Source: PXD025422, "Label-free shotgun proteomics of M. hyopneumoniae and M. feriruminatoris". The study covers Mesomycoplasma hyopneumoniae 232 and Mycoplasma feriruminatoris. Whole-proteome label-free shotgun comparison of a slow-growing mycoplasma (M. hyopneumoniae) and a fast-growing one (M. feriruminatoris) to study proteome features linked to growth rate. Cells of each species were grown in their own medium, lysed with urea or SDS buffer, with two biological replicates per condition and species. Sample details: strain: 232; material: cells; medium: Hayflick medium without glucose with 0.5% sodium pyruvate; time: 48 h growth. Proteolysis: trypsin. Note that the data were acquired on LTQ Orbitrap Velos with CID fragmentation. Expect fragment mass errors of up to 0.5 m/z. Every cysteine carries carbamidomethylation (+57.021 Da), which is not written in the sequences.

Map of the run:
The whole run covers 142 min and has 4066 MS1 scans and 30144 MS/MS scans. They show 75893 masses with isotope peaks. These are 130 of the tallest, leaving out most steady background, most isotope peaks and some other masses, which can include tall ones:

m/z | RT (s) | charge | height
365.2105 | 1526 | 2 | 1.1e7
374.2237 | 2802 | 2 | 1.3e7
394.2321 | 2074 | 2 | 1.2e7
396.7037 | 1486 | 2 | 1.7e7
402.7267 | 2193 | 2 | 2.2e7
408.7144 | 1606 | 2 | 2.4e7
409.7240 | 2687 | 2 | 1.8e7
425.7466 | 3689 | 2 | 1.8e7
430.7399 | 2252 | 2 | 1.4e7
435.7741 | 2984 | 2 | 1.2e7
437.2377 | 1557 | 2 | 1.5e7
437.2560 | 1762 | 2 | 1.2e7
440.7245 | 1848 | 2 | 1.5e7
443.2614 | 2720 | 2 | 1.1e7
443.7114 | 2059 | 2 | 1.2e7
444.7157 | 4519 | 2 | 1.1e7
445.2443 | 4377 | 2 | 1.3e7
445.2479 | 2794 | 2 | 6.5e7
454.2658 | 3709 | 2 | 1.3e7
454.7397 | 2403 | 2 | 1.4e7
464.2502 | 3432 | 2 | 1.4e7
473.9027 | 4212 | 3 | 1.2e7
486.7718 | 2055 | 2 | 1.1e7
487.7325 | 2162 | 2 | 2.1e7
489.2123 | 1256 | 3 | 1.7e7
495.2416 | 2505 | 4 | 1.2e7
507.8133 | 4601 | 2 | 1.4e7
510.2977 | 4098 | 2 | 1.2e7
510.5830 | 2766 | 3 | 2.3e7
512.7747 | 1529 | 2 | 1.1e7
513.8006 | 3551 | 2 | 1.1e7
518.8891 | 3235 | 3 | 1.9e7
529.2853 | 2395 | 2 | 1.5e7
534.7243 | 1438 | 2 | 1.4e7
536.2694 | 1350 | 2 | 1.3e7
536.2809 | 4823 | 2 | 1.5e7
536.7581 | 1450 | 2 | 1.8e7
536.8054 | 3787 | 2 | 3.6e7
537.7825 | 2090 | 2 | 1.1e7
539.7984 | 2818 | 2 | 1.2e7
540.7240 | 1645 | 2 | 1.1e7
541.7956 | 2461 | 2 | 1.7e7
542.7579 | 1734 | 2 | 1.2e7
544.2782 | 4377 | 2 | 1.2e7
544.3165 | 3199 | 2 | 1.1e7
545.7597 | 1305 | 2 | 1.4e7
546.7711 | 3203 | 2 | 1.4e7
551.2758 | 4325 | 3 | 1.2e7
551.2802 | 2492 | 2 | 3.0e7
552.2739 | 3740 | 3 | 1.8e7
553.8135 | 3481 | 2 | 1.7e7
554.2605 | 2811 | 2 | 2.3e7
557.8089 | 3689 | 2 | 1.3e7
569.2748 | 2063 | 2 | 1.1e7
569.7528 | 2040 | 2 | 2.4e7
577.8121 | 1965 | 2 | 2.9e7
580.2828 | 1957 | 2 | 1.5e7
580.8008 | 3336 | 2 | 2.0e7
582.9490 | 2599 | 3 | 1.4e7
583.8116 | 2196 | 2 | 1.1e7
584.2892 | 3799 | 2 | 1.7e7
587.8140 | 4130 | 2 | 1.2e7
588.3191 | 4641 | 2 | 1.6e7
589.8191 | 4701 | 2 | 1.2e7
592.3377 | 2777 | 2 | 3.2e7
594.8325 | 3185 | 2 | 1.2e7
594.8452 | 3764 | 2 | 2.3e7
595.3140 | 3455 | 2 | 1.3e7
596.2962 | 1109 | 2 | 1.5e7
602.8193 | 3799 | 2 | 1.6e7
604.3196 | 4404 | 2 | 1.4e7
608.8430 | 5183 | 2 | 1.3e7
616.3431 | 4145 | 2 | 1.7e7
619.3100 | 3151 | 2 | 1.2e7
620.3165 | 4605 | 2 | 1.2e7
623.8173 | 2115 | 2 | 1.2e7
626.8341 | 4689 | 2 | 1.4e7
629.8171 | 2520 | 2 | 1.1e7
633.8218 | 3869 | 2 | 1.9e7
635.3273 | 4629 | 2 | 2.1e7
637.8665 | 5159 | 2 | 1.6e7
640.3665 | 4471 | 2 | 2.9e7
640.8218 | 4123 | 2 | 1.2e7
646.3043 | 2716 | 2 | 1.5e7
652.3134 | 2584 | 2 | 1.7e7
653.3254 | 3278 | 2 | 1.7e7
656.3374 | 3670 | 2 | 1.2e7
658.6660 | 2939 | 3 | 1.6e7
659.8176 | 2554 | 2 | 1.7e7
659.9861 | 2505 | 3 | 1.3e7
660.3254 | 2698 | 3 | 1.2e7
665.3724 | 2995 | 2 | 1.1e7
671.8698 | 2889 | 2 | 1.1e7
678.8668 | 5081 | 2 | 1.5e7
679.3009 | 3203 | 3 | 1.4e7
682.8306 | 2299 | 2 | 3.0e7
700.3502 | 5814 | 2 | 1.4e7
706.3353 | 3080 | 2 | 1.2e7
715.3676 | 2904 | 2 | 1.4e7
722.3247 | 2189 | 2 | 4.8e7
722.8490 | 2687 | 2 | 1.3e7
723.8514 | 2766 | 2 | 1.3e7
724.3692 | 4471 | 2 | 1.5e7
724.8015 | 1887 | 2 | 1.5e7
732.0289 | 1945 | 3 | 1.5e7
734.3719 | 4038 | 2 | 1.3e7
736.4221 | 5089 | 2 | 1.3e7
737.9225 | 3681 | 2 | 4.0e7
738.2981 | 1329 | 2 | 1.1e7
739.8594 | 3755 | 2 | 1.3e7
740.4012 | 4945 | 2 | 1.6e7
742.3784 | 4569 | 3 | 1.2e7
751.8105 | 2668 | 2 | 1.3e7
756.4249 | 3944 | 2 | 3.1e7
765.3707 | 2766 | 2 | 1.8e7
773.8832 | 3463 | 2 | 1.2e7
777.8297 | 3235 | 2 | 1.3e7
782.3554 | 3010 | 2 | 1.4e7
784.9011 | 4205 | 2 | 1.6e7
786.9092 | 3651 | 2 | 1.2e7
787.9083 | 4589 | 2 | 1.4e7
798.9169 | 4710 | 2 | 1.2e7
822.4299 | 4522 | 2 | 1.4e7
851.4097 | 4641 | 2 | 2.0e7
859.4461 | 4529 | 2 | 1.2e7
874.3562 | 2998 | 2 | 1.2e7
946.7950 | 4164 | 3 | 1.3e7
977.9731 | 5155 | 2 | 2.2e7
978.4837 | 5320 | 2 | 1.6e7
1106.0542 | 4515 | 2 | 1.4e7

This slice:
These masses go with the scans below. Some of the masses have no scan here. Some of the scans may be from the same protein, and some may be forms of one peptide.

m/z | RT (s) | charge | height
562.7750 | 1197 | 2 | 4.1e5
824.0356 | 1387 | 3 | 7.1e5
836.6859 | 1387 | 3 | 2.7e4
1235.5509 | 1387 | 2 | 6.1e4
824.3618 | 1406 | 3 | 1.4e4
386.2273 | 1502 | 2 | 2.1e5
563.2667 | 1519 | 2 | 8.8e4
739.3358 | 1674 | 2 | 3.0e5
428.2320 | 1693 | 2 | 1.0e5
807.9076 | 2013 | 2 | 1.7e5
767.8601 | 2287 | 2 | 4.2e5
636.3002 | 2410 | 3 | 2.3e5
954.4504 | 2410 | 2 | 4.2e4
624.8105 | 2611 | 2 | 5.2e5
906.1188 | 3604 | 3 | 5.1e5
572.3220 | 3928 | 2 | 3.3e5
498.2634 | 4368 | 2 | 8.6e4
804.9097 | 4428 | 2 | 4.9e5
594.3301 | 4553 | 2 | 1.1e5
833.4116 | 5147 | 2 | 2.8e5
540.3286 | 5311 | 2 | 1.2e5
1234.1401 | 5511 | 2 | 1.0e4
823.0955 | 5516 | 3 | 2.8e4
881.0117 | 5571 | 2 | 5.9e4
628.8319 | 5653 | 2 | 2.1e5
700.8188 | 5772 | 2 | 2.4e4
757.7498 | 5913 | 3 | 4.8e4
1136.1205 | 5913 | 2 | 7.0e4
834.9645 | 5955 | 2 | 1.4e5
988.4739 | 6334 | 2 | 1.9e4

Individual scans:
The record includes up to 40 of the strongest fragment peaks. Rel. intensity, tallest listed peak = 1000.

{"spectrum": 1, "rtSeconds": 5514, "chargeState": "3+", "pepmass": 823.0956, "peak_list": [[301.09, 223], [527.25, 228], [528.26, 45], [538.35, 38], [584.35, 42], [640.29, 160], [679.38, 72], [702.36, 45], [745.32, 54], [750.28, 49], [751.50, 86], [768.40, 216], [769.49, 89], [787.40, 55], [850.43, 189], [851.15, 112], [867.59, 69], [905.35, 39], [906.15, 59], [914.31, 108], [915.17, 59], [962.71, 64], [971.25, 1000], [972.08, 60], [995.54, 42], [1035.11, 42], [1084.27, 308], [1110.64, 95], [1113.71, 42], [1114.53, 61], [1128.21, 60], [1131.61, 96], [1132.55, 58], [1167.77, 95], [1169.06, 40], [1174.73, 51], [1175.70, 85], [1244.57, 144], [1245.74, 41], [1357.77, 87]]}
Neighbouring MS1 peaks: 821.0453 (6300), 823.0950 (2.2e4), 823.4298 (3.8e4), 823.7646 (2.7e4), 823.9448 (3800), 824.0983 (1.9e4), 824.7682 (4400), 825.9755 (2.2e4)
Sequence: IVFVANQDDEIIDQVQLPEPGK
Confidence: 0.90
Source protein: P95 outer membrane protein (P95, Q601C2, Mesomycoplasma hyopneumoniae)
Peaks accounted for: y3 301.09; y5 527.25; y5 isotope 528.26; y6 640.29; b12++ 679.38; y7-H2O 750.28; y7-NH3 751.50; y7 768.40; y7 isotope 769.49; b15++ or y8-NH3 850.43; y8 867.59; b16-H2O++ 905.35; b16++ 914.31; b17++ 971.25; y9 995.54; b19++ 1084.27; y10 1110.64; b10-NH3 1114.53; y20++ 1128.21; b10 1131.61; b11 1244.57; b11 isotope 1245.74; b12 1357.77

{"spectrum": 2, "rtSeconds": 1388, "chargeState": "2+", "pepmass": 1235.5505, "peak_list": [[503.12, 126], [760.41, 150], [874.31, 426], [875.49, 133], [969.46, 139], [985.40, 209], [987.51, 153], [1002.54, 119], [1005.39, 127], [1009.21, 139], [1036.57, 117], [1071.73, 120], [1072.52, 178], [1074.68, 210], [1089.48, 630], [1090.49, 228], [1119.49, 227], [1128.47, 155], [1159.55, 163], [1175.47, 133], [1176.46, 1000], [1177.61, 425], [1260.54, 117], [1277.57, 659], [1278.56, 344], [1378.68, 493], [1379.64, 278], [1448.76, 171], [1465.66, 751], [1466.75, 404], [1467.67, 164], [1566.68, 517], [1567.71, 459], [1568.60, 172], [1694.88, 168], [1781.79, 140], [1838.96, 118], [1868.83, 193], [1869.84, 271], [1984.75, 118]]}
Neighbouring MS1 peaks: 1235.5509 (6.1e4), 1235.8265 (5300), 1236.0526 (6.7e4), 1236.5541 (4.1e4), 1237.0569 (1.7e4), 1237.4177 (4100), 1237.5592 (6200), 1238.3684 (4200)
Sequence: SQLASDSSQTSTTSSQNQENNQK
Confidence: 0.99
Source protein: P95 outer membrane protein (P95, Q601C2, Mesomycoplasma hyopneumoniae)
Peaks accounted for: y4 503.12; y6 760.41; y7 874.31; y7 isotope 875.49; y8-NH3 985.40; b10-H2O 987.51; y8 1002.54; b10 1005.39; y20++ 1071.73; y9-NH3 1072.52; y9 1089.48; y9 isotope 1090.49; y21++ 1128.47; y10-NH3 1159.55; b12-H2O 1175.47; y10 1176.46; y10 isotope 1177.61; y11-NH3 1260.54; y11 1277.57; y11 isotope 1278.56; y12 1378.68; y12 isotope 1379.64; y13 1465.66; y13 isotope 1466.75; y14 1566.68; y14 isotope 1567.71; y15 1694.88; y16 1781.79; b18 1838.96; y17 1868.83; y17 isotope 1869.84

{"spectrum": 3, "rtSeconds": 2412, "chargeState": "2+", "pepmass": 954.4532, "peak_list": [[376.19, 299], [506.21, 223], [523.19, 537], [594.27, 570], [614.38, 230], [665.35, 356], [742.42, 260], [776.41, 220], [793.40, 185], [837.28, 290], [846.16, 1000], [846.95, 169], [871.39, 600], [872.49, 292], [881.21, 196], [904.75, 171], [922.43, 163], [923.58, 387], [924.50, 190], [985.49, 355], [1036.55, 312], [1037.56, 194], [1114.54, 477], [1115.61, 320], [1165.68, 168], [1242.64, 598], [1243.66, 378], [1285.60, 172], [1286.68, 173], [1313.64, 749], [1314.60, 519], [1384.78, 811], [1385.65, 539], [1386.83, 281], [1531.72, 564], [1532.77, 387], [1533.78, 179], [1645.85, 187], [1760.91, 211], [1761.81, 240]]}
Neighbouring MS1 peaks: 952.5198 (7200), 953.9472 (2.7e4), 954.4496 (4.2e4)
Sequence: TDRLQQENEQAAFNDK with an M+1 precursor
Confidence: 0.99
Source protein: P95 outer membrane protein (P95, Q601C2, Mesomycoplasma hyopneumoniae)
Peaks accounted for: y3 376.19; y4-NH3 506.21; y4 523.19; y5 594.27; b5 614.38; y6 665.35; b6 742.42; y7-NH3 776.41; y7 793.40; y14++ 846.16; b7 871.39; b7 isotope 872.49; b15++ 881.21; y8 922.43; b8 985.49; y9 1036.55; y9 isotope 1037.56; b9 1114.54; b9 isotope 1115.61; y10 1165.68; b10 1242.64; b10 isotope 1243.66; a11 1285.60; b11 1313.64; b11 isotope 1314.60; b12 1384.78; b12 isotope 1385.65; b13 1531.72; b13 isotope 1532.77; b14 1645.85; b15 1760.91; b15 isotope 1761.81

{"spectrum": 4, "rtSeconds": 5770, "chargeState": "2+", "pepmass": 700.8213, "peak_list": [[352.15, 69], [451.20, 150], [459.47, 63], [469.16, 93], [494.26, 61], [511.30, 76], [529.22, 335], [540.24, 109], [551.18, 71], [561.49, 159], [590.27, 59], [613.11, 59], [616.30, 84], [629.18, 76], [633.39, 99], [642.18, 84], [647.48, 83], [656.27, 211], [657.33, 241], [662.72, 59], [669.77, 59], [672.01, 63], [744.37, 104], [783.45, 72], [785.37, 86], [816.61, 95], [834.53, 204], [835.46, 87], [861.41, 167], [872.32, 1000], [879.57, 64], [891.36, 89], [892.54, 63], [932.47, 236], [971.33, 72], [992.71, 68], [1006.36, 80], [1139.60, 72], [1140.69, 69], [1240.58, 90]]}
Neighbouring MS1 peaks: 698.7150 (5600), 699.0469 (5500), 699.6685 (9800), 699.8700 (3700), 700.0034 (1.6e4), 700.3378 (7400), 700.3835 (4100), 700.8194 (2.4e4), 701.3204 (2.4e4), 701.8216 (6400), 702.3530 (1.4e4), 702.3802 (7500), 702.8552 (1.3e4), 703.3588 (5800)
Sequence: SNDLVSQFDSFAA
Confidence: 0.99
Source protein: P95 outer membrane protein (P95, Q601C2, Mesomycoplasma hyopneumoniae)
Peaks accounted for: b5-H2O 511.30; b5 529.22; b6 616.30; y6 657.33; b7 744.37; y7 785.37; y8 872.32; b8 891.36; b8 isotope 892.54; y9 971.33; b9 1006.36; b11 1240.58

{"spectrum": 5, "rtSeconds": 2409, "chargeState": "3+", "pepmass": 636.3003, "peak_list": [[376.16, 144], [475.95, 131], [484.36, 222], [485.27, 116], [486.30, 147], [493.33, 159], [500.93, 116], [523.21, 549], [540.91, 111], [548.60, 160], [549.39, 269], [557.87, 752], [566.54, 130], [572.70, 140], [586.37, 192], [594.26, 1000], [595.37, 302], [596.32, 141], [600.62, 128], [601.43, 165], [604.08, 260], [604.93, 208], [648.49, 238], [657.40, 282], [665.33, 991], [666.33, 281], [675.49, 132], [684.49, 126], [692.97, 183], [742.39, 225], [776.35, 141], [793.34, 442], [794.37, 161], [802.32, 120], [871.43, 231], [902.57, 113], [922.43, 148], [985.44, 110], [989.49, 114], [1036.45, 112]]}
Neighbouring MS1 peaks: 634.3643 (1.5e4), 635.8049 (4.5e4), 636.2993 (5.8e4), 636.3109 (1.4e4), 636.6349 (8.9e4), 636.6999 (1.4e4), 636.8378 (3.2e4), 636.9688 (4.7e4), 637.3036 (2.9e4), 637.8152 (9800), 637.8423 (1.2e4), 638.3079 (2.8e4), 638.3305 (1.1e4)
Sequence: TDRLQQENEQAAFNDK
Confidence: 0.99
Source protein: P95 outer membrane protein (P95, Q601C2, Mesomycoplasma hyopneumoniae)
Peaks accounted for: y3 376.16; b8-H2O++ 484.36; b4 486.30; b8++ 493.33; y4 523.21; b9++ 557.87; a5 586.37; y5 594.26; y5 isotope 595.37; b11-H2O++ 648.49; b11++ 657.40; y6 665.33; y6 isotope 666.33; b12++ 692.97; b6 742.39; y7-NH3 776.35; y7 793.34; y7 isotope 794.37; b7 871.43; y8 922.43; b8 985.44; y9 1036.45

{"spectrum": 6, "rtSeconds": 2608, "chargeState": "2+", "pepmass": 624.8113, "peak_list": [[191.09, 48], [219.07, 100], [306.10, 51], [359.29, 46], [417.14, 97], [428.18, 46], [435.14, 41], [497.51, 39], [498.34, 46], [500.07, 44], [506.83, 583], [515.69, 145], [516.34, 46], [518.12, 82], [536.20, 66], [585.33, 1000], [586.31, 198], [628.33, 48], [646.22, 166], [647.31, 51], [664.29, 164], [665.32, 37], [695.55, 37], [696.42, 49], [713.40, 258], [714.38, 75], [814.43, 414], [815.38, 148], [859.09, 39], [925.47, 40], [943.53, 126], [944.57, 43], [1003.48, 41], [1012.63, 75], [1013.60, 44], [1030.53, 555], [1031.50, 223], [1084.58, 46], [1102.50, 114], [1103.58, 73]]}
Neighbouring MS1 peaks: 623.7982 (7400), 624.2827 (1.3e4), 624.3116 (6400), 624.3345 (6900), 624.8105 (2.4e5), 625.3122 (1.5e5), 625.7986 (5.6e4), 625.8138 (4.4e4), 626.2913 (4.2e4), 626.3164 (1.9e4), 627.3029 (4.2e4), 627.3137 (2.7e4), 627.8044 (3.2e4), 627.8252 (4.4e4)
Sequence: SMSETQPELVK
Confidence: 0.99
Source protein: P95 outer membrane protein (P95, Q601C2, Mesomycoplasma hyopneumoniae)
Peaks accounted for: a2 191.09; b2 219.07; b3 306.10; y3 359.29; b4-H2O 417.14; b4 435.14; y9-H2O++ 506.83; y9++ 515.69; b5-H2O 518.12; b5 536.20; y5 585.33; y5 isotope 586.31; b6-H2O 646.22; b6 664.29; b6 isotope 665.32; y6-NH3 696.42; y6 713.40; y6 isotope 714.38; y7 814.43; y7 isotope 815.38; y8-H2O 925.47; y8 943.53; y8 isotope 944.57; b9 1003.48; y9-H2O 1012.63; y9 1030.53; y9 isotope 1031.50; b10-H2O 1084.58; b10 1102.50; b10 isotope 1103.58

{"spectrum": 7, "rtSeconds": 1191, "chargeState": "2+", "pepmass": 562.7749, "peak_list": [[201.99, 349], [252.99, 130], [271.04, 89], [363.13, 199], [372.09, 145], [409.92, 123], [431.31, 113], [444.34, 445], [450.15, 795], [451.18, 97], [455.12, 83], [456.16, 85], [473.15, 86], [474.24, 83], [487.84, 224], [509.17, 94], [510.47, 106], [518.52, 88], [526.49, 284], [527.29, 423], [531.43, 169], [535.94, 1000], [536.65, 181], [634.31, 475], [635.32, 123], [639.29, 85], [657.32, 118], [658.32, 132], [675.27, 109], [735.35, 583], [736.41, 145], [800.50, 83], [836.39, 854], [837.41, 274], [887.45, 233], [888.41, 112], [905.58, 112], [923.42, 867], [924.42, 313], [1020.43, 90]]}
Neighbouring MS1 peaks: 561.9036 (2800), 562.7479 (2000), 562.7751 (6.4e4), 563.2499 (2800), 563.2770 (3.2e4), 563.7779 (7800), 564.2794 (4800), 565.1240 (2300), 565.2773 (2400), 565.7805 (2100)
Sequence: NSSTTAISSEK
Confidence: 0.99
Source protein: P95 outer membrane protein (P95, Q601C2, Mesomycoplasma hyopneumoniae)
Peaks accounted for: b2 201.99; b3-H2O 271.04; y3 363.13; b4-H2O 372.09; y4 450.15; y4 isotope 451.18; b5-H2O 473.15; y6 634.31; y6 isotope 635.32; b7-H2O 657.32; b7-NH3 658.32; b7 675.27; y7 735.35; y7 isotope 736.41; y8 836.39; y8 isotope 837.41; y9 923.42; y9 isotope 924.42

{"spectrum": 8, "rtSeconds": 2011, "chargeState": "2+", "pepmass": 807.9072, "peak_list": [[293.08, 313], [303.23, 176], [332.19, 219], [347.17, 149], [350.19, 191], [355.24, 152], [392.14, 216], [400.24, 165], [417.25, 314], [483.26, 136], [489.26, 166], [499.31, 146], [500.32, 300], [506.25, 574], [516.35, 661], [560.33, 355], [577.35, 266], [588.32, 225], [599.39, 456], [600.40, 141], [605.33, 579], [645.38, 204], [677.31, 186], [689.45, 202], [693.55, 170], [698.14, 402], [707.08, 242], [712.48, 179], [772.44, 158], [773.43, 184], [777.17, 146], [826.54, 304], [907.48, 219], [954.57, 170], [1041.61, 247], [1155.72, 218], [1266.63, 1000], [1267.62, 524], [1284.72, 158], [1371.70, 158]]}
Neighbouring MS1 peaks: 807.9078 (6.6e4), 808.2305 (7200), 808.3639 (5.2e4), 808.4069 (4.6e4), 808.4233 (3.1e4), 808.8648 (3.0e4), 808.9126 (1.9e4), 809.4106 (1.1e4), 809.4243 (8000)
Sequence: TTQENSQNLVQQPK
Confidence: 0.99
Source protein: P95 outer membrane protein (P95, Q601C2, Mesomycoplasma hyopneumoniae)
Peaks accounted for: a3 303.23; y3-NH3 355.24; y4-NH3 483.26; y4 500.32; y5 599.39; y5 isotope 600.40; y12-H2O++ 698.14; y12++ 707.08; y6 712.48; b7-NH3 772.44; y7 826.54; y8 954.57; y9 1041.61; y10 1155.72; y11 1284.72; b12 1371.70

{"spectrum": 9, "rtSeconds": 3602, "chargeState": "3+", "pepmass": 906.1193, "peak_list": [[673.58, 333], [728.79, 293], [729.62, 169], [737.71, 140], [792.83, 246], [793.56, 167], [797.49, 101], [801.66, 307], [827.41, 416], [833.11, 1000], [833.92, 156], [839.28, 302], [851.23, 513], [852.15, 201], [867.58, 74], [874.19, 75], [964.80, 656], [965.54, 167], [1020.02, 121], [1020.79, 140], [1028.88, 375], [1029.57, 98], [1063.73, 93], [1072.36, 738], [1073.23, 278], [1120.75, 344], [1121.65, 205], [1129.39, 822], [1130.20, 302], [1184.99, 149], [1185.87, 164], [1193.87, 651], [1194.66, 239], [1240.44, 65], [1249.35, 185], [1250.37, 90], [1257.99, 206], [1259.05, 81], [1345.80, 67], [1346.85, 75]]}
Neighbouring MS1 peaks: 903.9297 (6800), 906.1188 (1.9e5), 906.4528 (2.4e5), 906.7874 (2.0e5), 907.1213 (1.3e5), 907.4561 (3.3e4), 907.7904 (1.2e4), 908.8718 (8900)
Sequence: TTQENSQNLVQQPKPEQETEIFK
Confidence: 0.99
Source protein: P95 outer membrane protein (P95, Q601C2, Mesomycoplasma hyopneumoniae)
Peaks accounted for: y11++ 673.58; y12++ 737.71; y13++ 801.66; y14++ 851.23; y16++ 964.80; y17++ 1028.88; y18++ 1072.36; y9 1120.75; y9 isotope 1121.65; y19++ 1129.39; y20++ 1193.87; y21++ 1257.99; y11 1345.80

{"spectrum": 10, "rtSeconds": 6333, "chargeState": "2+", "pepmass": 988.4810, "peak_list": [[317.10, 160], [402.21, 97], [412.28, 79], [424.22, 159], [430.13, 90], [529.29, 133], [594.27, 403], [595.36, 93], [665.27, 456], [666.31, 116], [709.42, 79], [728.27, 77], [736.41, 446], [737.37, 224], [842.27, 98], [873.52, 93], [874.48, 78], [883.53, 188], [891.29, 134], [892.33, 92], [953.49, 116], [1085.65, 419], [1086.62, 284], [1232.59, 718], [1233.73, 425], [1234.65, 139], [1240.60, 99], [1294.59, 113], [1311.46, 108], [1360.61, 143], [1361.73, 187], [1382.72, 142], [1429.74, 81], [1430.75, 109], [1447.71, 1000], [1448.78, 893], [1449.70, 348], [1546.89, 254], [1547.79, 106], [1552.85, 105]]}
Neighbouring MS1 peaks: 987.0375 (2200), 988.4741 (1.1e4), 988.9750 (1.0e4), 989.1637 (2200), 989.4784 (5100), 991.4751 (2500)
Relative to scan 4, this peptide measures about 575.32 Da heavier. The peaks in common include that scan's b5, b8 and b11. Shifted by that mass: scan 4's y6 to 1232.59 (y11 here), y7 to 1360.61 (y12 here), y8 to 1447.71 (y13 here), y9 to 1546.89 (y14 here).
Sequence: SNDLVSQFDSFAAGLNYK
Confidence: 0.90
Source protein: P95 outer membrane protein (P95, Q601C2, Mesomycoplasma hyopneumoniae)
Peaks accounted for: b3 317.10; a4 402.21; b4-H2O 412.28; y3 424.22; b4 430.13; b5 529.29; y5 594.27; y5 isotope 595.36; y6 665.27; y6 isotope 666.31; y7 736.41; y7 isotope 737.37; b8-H2O 873.52; y8 883.53; b8 891.29; b8 isotope 892.33; y9-NH3 953.49; y10 1085.65; y10 isotope 1086.62; y11 1232.59; y11 isotope 1233.73; b11 1240.60; b12-NH3 1294.59; b12 1311.46; y12 1360.61; b13 1382.72; y13-H2O 1429.74; y13-NH3 1430.75; y13 1447.71; y13 isotope 1448.78; y14 1546.89; y14 isotope 1547.79; b15 1552.85

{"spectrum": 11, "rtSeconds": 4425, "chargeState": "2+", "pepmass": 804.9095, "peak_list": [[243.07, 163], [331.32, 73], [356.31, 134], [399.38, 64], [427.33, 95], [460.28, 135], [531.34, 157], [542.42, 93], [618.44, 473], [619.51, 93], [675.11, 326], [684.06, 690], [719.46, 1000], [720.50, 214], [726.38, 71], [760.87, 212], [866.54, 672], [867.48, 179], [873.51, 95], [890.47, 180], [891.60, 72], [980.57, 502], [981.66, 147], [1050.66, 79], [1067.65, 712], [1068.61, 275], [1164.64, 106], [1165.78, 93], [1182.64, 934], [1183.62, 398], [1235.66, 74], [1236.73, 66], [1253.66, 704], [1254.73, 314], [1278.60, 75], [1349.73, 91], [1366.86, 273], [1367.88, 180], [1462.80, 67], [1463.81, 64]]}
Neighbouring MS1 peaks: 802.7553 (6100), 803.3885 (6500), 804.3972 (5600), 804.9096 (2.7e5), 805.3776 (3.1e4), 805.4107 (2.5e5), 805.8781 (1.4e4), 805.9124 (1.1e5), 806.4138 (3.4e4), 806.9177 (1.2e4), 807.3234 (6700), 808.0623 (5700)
Sequence: LELADSNFTSAEALK
Confidence: 0.99
Source protein: P95 outer membrane protein (P95, Q601C2, Mesomycoplasma hyopneumoniae)
Peaks accounted for: b2 243.07; y3 331.32; b3 356.31; a4 399.38; b4 427.33; y4 460.28; y5 531.34; b5 542.42; y6 618.44; y6 isotope 619.51; y13-H2O++ 675.11; y13++ 684.06; y7 719.46; y7 isotope 720.50; b7-NH3 726.38; y8 866.54; y8 isotope 867.48; b8-NH3 873.51; b8 890.47; b8 isotope 891.60; y9 980.57; y9 isotope 981.66; y10 1067.65; y10 isotope 1068.61; y11-H2O 1164.64; y11-H2O isotope 1165.78; y11 1182.64; y11 isotope 1183.62; y12-H2O 1235.66; y12 1253.66; y12 isotope 1254.73; b12 1278.60; b13 1349.73; y13 1366.86; y13 isotope 1367.88; b14 1462.80; b14 isotope 1463.81

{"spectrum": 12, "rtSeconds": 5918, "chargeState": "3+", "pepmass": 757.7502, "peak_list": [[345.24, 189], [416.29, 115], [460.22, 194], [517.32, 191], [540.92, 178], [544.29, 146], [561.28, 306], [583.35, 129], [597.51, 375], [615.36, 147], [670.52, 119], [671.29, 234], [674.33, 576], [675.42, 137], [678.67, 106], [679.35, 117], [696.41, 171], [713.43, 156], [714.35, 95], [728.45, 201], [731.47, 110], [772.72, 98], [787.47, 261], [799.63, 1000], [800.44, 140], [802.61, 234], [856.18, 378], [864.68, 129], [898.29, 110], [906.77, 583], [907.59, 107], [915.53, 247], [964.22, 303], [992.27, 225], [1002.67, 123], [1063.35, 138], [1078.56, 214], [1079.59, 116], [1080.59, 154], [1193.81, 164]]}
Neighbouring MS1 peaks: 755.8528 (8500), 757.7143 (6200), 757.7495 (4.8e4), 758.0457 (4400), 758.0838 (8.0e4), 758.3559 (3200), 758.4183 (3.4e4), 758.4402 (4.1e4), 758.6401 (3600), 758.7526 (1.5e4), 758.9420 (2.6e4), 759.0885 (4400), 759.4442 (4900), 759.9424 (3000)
Sequence: LLNLNQQQQIYQILTDPTK
Confidence: 0.99
Source protein: P95 outer membrane protein (P95, Q601C2, Mesomycoplasma hyopneumoniae)
Peaks accounted for: y3 345.24; y4 460.22; b9++ 540.92; y5-NH3 544.29; y5 561.28; b10++ 597.51; y6 674.33; y6 isotope 675.42; b6-NH3 or b11++ 679.35; b6 696.41; y7 787.47; b13++ 799.63; b14++ 856.18; b15++ 906.77; y8 915.53; b16++ 964.22; b18++ 1063.35; y9 1078.56; b9 1080.59; b10 1193.81

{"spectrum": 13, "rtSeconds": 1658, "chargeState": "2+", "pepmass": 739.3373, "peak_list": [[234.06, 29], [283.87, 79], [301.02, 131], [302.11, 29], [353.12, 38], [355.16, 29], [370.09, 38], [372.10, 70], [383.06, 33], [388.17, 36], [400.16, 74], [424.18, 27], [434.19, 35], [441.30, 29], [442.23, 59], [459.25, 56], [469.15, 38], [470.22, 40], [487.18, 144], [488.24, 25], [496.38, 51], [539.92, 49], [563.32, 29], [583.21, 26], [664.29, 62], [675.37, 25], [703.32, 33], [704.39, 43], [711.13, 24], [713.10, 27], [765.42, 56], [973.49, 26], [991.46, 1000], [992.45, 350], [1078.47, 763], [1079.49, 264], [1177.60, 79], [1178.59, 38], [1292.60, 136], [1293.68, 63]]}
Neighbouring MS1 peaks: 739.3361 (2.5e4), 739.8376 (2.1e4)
Sequence: GQDVSPETTEAESK
Confidence: 0.99
Source protein: P95 outer membrane protein (P95, Q601C2, Mesomycoplasma hyopneumoniae)
Peaks accounted for: y2 234.06; b3 301.02; a4 372.10; b4-NH3 383.06; b4 400.16; y4 434.19; a5 459.25; b5-H2O 469.15; b5-NH3 470.22; b5 487.18; b5 isotope 488.24; y9++ 496.38; y10++ 539.92; y5 563.32; y6 664.29; y7 765.42; y9-H2O 973.49; y9 991.46; y9 isotope 992.45; y10 1078.47; y10 isotope 1079.49; y11 1177.60; y11 isotope 1178.59; y12 1292.60; y12 isotope 1293.68

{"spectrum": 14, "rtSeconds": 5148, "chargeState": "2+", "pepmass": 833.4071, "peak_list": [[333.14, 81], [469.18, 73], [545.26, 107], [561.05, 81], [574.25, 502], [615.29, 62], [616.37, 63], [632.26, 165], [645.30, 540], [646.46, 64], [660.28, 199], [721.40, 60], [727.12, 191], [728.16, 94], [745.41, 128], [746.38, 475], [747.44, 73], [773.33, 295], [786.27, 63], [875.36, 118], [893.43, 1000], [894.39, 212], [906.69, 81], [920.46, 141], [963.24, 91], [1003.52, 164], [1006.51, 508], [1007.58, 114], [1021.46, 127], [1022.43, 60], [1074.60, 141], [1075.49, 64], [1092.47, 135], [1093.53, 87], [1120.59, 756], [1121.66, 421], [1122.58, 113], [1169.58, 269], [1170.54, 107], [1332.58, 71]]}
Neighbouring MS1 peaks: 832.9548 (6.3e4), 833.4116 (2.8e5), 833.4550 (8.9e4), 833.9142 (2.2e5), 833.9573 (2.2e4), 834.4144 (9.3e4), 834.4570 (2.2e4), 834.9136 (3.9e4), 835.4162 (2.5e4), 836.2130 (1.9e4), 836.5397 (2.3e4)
Sequence: LGYYYIFTAPNSEK
Confidence: 0.90
Source protein: P95 outer membrane protein (P95, Q601C2, Mesomycoplasma hyopneumoniae)
Peaks accounted for: a4 469.18; y5 574.25; a5 632.26; y6 645.30; y6 isotope 646.46; b5 660.28; a6 745.41; y7 746.38; y7 isotope 747.44; b6 773.33; y8-H2O 875.36; y8 893.43; y8 isotope 894.39; b7 920.46; b8-H2O 1003.52; y9 1006.51; y9 isotope 1007.58; b8 1021.46; b8 isotope 1022.43; b9-H2O 1074.60; b9-H2O isotope 1075.49; b9 1092.47; b9 isotope 1093.53; y10 1169.58; y10 isotope 1170.54; y11 1332.58

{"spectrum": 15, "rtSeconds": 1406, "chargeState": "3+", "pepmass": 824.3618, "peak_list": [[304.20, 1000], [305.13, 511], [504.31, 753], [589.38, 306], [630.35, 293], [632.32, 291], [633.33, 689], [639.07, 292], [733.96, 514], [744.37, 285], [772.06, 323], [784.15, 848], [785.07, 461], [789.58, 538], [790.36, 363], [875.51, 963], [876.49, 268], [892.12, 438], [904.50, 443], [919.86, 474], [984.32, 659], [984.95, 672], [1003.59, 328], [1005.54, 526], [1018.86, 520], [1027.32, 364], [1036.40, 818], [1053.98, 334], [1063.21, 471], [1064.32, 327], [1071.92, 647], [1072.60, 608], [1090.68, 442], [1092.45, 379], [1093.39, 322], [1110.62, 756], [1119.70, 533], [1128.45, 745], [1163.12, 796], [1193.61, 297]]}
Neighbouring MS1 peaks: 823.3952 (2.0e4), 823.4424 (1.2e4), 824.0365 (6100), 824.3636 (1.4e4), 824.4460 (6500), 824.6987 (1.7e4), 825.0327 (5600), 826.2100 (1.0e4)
Sequence: SQLASDSSQTSTTSSQNQEN(+0.98)NQK
Confidence: 0.40
Also possible: SQLASDSSQTSTTSSQNQENN(+0.98)QK, 0.30; SQLASDSSQTSTTSSQNQENNQ(+0.98)K, 0.20
Source protein: P95 outer membrane protein (P95, Q601C2, Mesomycoplasma hyopneumoniae)
Peaks accounted for, assuming the first: y4 504.31; y5 633.33; b13-H2O++ 639.07; y13++ 733.96; y6-NH3 744.37; y7 875.51; y7 isotope 876.49; y16++ 892.12; b9 904.50; b18++ 919.86; y8 1003.59; b10 1005.54; y19++ 1036.40; y20++ 1071.92; y9 1090.68; y21++ 1128.45; b22++ 1163.12; b12 1193.61

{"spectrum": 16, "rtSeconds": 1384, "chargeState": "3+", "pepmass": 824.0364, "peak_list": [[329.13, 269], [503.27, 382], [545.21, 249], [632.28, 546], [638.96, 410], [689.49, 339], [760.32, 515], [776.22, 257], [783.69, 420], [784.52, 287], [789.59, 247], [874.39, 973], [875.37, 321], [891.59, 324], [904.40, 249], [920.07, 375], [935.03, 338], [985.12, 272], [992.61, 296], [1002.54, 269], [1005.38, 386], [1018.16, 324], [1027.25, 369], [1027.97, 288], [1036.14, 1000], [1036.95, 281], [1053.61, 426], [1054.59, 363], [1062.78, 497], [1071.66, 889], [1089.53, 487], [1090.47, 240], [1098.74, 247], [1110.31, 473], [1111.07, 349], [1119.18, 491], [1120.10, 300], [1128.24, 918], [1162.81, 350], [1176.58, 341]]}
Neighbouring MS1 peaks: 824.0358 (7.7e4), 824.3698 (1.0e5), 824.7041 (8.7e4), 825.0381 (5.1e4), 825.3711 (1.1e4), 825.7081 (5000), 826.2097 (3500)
The same neutral mass as scan 2, at another charge and at about the same time. Recurring here: scan 2's y4, y6, y7, y8, y9, y10, y20++ and y21++.
Sequence: SQLASDSSQTSTTSSQNQENNQK
Confidence: 0.99
Source protein: P95 outer membrane protein (P95, Q601C2, Mesomycoplasma hyopneumoniae)
Peaks accounted for: b3 329.13; y4 503.27; y9++ 545.21; y5 632.28; b13-H2O++ or y11++ 638.96; y6 760.32; b8 776.22; y14++ 783.69; y7 874.39; y7 isotope 875.37; y16++ 891.59; b9 904.40; b18++ 920.07; y17++ 935.03; y18++ 992.61; y8 1002.54; b10 1005.38; y19++ 1036.14; y20++ 1071.66; y9 1089.53; y9 isotope 1090.47; b21++ 1098.74; y21++ 1128.24; b22++ 1162.81; y10 1176.58

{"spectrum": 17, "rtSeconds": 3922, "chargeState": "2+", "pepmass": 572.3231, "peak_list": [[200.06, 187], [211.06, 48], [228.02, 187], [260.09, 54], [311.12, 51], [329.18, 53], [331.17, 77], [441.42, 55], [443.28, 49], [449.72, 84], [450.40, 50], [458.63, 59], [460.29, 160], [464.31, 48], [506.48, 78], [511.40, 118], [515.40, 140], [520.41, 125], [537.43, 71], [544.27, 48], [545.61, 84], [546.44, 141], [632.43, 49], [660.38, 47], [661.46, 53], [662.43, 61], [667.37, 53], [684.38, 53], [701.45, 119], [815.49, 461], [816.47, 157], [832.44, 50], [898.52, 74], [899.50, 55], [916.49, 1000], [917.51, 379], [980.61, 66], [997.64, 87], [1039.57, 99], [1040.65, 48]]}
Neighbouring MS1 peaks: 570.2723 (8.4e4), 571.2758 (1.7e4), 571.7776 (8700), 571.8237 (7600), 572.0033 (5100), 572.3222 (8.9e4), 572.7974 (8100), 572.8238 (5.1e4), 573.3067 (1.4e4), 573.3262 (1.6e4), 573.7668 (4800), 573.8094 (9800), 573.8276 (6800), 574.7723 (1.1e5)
Sequence: NLTNQIEALK
Confidence: 0.99
Source protein: P95 outer membrane protein (P95, Q601C2, Mesomycoplasma hyopneumoniae)
Peaks accounted for: a2 200.06; b2-NH3 211.06; b2 228.02; y2 260.09; b3-H2O 311.12; b3 329.18; y3 331.17; y8-H2O++ 449.72; y4 460.29; y9++ 515.40; b6-NH3 667.37; y6 701.45; y7 815.49; y7 isotope 816.47; y8-H2O 898.52; y8 916.49; y8 isotope 917.51; b9-NH3 980.61; b9 997.64

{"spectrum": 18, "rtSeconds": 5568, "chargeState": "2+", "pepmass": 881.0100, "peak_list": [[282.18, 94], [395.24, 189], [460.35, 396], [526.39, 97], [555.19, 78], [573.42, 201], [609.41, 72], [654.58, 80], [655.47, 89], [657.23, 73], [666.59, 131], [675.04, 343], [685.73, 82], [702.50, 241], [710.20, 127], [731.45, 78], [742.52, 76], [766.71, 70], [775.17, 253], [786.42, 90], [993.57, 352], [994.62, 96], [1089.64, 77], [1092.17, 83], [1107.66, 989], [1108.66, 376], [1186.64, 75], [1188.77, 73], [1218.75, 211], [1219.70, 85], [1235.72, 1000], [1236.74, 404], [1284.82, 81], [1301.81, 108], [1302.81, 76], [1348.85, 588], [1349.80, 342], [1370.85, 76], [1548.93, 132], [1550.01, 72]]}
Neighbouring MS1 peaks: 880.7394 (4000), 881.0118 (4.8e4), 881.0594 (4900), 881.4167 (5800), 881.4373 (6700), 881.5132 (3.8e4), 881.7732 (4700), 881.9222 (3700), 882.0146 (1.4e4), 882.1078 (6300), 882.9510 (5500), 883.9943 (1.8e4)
Sequence: IVSILQNQYEISLIK
Confidence: 0.99
Source protein: P95 outer membrane protein (P95, Q601C2, Mesomycoplasma hyopneumoniae)
Peaks accounted for: b3-H2O 282.18; b4-H2O 395.24; y4 460.35; b5 526.39; y5 573.42; y10-H2O++ 609.41; b6 654.58; y11++ 675.04; y6 702.50; y12++ 731.45; y13++ 775.17; y8 993.57; y8 isotope 994.62; y9-H2O 1089.64; y9 1107.66; y9 isotope 1108.66; b10 1188.77; y10-NH3 1218.75; y10-NH3 isotope 1219.70; y10 1235.72; y10 isotope 1236.74; b11-NH3 1284.82; b11 1301.81; b11 isotope 1302.81; y11 1348.85; y11 isotope 1349.80; b12-H2O 1370.85; y13 1548.93; y13 isotope 1550.01

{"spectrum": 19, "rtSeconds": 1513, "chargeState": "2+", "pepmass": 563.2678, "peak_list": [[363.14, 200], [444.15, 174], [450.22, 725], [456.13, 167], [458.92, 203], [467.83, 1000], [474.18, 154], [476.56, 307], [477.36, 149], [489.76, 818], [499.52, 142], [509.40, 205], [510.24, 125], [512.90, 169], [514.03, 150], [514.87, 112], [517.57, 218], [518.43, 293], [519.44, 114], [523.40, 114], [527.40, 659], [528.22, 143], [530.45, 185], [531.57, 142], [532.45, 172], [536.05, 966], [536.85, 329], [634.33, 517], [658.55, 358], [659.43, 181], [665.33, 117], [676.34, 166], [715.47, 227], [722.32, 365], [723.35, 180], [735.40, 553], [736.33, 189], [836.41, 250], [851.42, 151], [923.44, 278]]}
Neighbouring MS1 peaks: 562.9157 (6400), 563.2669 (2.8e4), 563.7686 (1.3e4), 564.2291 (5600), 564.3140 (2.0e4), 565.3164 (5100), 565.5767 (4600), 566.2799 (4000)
Against scan 7, this peptide measures about 0.99 Da heavier. Recurring here: scan 7's y3, y4, y6, y7, y8 and y9.
Sequence: N(+0.98)SSTTAISSEK
Confidence: 0.95
Source protein: P95 outer membrane protein (P95, Q601C2, Mesomycoplasma hyopneumoniae)
Peaks accounted for: y3 363.14; y4 450.22; b5-H2O 474.18; y6 634.33; b7 676.34; y7 735.40; y7 isotope 736.33; y8 836.41; y9 923.44

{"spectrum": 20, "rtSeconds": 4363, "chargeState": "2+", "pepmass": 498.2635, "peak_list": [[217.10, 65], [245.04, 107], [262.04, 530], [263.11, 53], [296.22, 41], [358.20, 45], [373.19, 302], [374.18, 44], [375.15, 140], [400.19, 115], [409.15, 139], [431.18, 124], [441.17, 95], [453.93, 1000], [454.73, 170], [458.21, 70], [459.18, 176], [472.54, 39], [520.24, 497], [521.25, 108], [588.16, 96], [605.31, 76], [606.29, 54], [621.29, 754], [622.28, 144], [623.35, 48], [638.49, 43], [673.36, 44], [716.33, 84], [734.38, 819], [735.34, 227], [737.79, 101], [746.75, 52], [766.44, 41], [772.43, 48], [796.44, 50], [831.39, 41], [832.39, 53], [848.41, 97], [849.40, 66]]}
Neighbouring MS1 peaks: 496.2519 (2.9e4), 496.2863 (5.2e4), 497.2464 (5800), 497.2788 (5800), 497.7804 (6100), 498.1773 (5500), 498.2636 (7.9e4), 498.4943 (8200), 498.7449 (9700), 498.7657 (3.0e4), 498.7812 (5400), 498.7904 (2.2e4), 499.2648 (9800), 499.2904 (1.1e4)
Sequence: FNLTFPEK
Confidence: 0.99
Source protein: P95 outer membrane protein (P95, Q601C2, Mesomycoplasma hyopneumoniae)
Peaks accounted for: b2-NH3 245.04; b2 262.04; b3-NH3 358.20; y3 373.19; y3 isotope 374.18; b3 375.15; b4-H2O 458.21; b4-NH3 459.18; y4 520.24; y4 isotope 521.25; b5-H2O 605.31; y5 621.29; y5 isotope 622.28; y6-H2O 716.33; y6 734.38; y6 isotope 735.34; b7-NH3 832.39; y7 848.41; b7 849.40

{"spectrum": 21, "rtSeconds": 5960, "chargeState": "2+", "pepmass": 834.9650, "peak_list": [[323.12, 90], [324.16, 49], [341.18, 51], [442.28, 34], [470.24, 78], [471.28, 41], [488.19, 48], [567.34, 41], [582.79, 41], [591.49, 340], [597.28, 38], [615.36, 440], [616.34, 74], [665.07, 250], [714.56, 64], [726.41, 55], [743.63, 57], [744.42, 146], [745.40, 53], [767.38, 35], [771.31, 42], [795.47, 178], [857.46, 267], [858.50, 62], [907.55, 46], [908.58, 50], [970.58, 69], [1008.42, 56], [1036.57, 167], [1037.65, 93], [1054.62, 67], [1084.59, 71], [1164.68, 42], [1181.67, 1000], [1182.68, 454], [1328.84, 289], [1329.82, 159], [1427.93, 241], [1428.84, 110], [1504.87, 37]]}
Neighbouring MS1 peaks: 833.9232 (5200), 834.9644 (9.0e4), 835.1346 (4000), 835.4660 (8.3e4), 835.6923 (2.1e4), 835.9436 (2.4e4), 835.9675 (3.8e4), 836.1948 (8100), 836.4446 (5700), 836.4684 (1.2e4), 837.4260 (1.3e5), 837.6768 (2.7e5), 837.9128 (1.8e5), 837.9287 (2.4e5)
Sequence: QIVFPNILEPELEK
Confidence: 0.99
Source protein: P95 outer membrane protein (P95, Q601C2, Mesomycoplasma hyopneumoniae)
Peaks accounted for: b3-H2O 323.12; b3 341.18; b4-H2O 470.24; b4 488.19; b5-H2O 567.34; y10++ 591.49; y5-H2O 597.28; y5 615.36; y5 isotope 616.34; y11++ 665.07; y12++ 714.56; y6-H2O 726.41; y6 744.42; y6 isotope 745.40; b7-NH3 795.47; y7 857.46; y7 isotope 858.50; b8-H2O 907.55; b8-NH3 908.58; y8 970.58; b9-H2O 1036.57; b9-H2O isotope 1037.65; b9 1054.62; y9 1084.59; y10-NH3 1164.68; y10 1181.67; y10 isotope 1182.68; y11 1328.84; y11 isotope 1329.82; y12 1427.93; y12 isotope 1428.84; b13-H2O 1504.87

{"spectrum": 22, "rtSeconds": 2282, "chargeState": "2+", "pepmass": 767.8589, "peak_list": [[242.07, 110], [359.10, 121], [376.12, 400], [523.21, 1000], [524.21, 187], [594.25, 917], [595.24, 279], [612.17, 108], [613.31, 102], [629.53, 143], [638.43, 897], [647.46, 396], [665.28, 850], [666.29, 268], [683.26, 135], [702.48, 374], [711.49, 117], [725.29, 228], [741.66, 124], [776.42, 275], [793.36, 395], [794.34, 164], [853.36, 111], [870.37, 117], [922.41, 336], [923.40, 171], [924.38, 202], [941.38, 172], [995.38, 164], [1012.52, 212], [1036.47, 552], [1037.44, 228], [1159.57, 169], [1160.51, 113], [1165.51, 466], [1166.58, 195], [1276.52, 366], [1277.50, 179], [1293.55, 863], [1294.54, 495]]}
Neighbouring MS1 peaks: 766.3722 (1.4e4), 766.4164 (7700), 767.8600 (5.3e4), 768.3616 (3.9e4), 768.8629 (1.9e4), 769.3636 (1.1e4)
Against scan 5, the neutral mass is about 372.18 Da lighter. Shared peaks include scan 5's y3, y4, y5, y6, y7, y8 and y9. Moved by the same mass: that scan's b8 to 613.31 (b5 here).
Sequence: LQQENEQAAFNDK
Confidence: 0.99
Source protein: P95 outer membrane protein (P95, Q601C2, Mesomycoplasma hyopneumoniae)
Peaks accounted for: b2 242.07; y3-NH3 359.10; y3 376.12; y4 523.21; y4 isotope 524.21; y5 594.25; b5 613.31; y11-H2O++ 638.43; y11++ 647.46; y6 665.28; y6 isotope 666.29; y12-H2O++ 702.48; y12++ 711.49; b6-NH3 725.29; y7-NH3 776.42; y7 793.36; y7 isotope 794.34; b7-NH3 853.36; b7 870.37; y8 922.41; b8-NH3 924.38; b8 941.38; b9-NH3 995.38; b9 1012.52; y9 1036.47; y9 isotope 1037.44; b10 1159.57; b10 isotope 1160.51; y10 1165.51; y10 isotope 1166.58; y11-NH3 1276.52; y11-NH3 isotope 1277.50; y11 1293.55; y11 isotope 1294.54

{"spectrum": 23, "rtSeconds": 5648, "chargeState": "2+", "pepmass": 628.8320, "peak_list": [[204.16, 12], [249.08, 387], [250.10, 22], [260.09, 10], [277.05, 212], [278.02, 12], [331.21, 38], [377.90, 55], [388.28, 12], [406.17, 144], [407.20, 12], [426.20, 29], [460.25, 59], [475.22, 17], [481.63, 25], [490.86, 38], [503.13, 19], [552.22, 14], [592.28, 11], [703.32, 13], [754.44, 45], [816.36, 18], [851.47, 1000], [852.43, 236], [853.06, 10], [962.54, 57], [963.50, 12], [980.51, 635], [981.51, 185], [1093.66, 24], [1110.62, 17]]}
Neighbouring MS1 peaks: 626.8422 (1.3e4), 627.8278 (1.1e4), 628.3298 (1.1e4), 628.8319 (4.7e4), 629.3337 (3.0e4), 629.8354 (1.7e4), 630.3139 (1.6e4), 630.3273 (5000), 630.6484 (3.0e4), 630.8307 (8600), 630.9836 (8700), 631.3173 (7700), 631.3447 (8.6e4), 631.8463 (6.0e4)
Sequence: YIEPFFEALK
Confidence: 0.99
Source protein: P95 outer membrane protein (P95, Q601C2, Mesomycoplasma hyopneumoniae)
Peaks accounted for: a2 249.08; b2 277.05; y3 331.21; y6++ 377.90; b3 406.17; b3 isotope 407.20; y7++ 426.20; y4 460.25; y8++ 490.86; y6 754.44; y7 851.47; y7 isotope 852.43; y8-H2O 962.54; y8 980.51; y8 isotope 981.51; y9 1093.66; b9 1110.62

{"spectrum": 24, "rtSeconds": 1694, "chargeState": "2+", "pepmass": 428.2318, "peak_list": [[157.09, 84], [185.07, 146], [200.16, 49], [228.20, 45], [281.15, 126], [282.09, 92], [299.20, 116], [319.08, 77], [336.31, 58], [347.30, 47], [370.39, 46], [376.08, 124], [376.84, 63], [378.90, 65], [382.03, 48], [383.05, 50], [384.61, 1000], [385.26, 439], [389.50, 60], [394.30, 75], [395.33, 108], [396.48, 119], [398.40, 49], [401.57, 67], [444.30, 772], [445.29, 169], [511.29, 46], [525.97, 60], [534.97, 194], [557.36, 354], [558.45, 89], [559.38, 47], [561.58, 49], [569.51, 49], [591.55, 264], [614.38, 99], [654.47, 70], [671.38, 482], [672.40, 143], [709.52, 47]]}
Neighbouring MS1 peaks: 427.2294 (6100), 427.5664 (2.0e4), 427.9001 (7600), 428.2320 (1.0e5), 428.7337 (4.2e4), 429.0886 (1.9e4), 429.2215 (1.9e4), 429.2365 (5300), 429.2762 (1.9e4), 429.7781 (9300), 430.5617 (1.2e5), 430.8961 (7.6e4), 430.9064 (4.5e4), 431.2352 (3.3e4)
Sequence: SPNLPAEK
Confidence: 0.95
Source protein: P95 outer membrane protein (P95, Q601C2, Mesomycoplasma hyopneumoniae)
Peaks accounted for: a2 157.09; b2 185.07; b3-H2O 281.15; b3 299.20; y6++ 336.31; y3 347.30; y7++ 384.61; b4-H2O 394.30; y4 444.30; y4 isotope 445.29; y5 557.36; y5 isotope 558.45; y6 671.38; y6 isotope 672.40; b7 709.52

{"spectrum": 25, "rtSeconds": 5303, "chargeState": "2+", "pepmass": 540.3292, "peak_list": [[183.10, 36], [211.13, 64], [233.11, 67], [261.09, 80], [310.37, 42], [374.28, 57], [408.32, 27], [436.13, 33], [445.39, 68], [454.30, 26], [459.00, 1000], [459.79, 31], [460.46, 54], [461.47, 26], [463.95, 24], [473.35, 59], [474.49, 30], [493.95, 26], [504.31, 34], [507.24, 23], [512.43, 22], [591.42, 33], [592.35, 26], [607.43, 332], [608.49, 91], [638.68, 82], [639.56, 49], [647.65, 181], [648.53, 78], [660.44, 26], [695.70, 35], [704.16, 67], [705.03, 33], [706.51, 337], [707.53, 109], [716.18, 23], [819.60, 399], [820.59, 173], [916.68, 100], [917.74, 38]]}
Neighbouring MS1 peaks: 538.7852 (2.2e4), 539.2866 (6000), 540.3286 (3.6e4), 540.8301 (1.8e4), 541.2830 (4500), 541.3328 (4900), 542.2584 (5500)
Sequence: YPLVFTVIK
Confidence: 0.90
Peaks accounted for: a2 233.11; b2 261.09; b3 374.28; a4 445.39; y8++ 459.00; y4 460.46; b4 473.35; y5 607.43; y5 isotope 608.49; y6 706.51; y6 isotope 707.53; y7 819.60; y8 916.68; y8 isotope 917.74

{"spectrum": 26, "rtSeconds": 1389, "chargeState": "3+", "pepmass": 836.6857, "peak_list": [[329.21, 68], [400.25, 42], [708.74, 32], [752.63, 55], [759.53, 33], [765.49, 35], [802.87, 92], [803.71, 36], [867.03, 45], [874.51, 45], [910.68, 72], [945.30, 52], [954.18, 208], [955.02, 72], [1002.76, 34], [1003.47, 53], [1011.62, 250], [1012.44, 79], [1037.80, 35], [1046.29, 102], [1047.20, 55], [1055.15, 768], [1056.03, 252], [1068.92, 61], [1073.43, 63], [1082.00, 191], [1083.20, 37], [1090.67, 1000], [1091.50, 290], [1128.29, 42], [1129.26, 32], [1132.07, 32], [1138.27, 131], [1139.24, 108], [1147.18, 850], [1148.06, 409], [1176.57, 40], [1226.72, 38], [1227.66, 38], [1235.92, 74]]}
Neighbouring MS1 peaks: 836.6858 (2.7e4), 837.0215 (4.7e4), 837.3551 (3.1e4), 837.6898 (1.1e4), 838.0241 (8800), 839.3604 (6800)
Sequence: unassigned

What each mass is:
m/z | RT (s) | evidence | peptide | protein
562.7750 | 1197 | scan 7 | NSSTTAISSEK | P95
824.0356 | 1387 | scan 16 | SQLASDSSQTSTTSSQNQENNQK | P95
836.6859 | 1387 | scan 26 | unlabelled | -
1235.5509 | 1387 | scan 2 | SQLASDSSQTSTTSSQNQENNQK | P95
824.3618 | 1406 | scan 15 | SQLASDSSQTSTTSSQNQEN(+0.98)NQK (site uncertain) | P95
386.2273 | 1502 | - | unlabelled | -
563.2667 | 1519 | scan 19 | N(+0.98)SSTTAISSEK | P95
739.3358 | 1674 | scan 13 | GQDVSPETTEAESK | P95
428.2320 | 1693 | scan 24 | SPNLPAEK | P95
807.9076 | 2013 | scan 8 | TTQENSQNLVQQPK | P95
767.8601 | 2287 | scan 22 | LQQENEQAAFNDK | P95
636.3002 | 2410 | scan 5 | TDRLQQENEQAAFNDK | P95
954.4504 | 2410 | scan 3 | TDRLQQENEQAAFNDK with an M+1 precursor | P95
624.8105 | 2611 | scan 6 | SMSETQPELVK | P95
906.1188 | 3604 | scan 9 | TTQENSQNLVQQPKPEQETEIFK | P95
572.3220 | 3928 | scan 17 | NLTNQIEALK | P95
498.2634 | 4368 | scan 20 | FNLTFPEK | P95
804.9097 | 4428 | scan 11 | LELADSNFTSAEALK | P95
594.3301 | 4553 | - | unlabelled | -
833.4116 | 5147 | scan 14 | LGYYYIFTAPNSEK | P95
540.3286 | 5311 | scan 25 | YPLVFTVIK | -
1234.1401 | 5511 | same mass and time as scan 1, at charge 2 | IVFVANQDDEIIDQVQLPEPGK | P95
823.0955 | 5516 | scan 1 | IVFVANQDDEIIDQVQLPEPGK | P95
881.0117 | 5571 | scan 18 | IVSILQNQYEISLIK | P95
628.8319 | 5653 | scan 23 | YIEPFFEALK | P95
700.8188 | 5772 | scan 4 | SNDLVSQFDSFAA | P95
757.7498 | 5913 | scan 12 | LLNLNQQQQIYQILTDPTK | P95
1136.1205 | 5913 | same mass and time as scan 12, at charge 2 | LLNLNQQQQIYQILTDPTK | P95
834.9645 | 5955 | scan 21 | QIVFPNILEPELEK | P95
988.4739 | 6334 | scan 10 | SNDLVSQFDSFAAGLNYK | P95

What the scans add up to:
- Scans 1, 2, 3, 4, 5, 6, 7, 8, 9, 10, 11, 12, 13, 14, 15, 16, 17, 18, 19, 20, 21, 22, 23 and 24: 20 peptides of P95 outer membrane protein (P95, Q601C2, Mesomycoplasma hyopneumoniae). These scans cover residues 505-531, 593-602, 627-637, 644-654, 701-708, 719-759, 784-823, 888-924, 965-979, 1056-1069, 1071-1084 and 1091-1113 of its 1144 residues.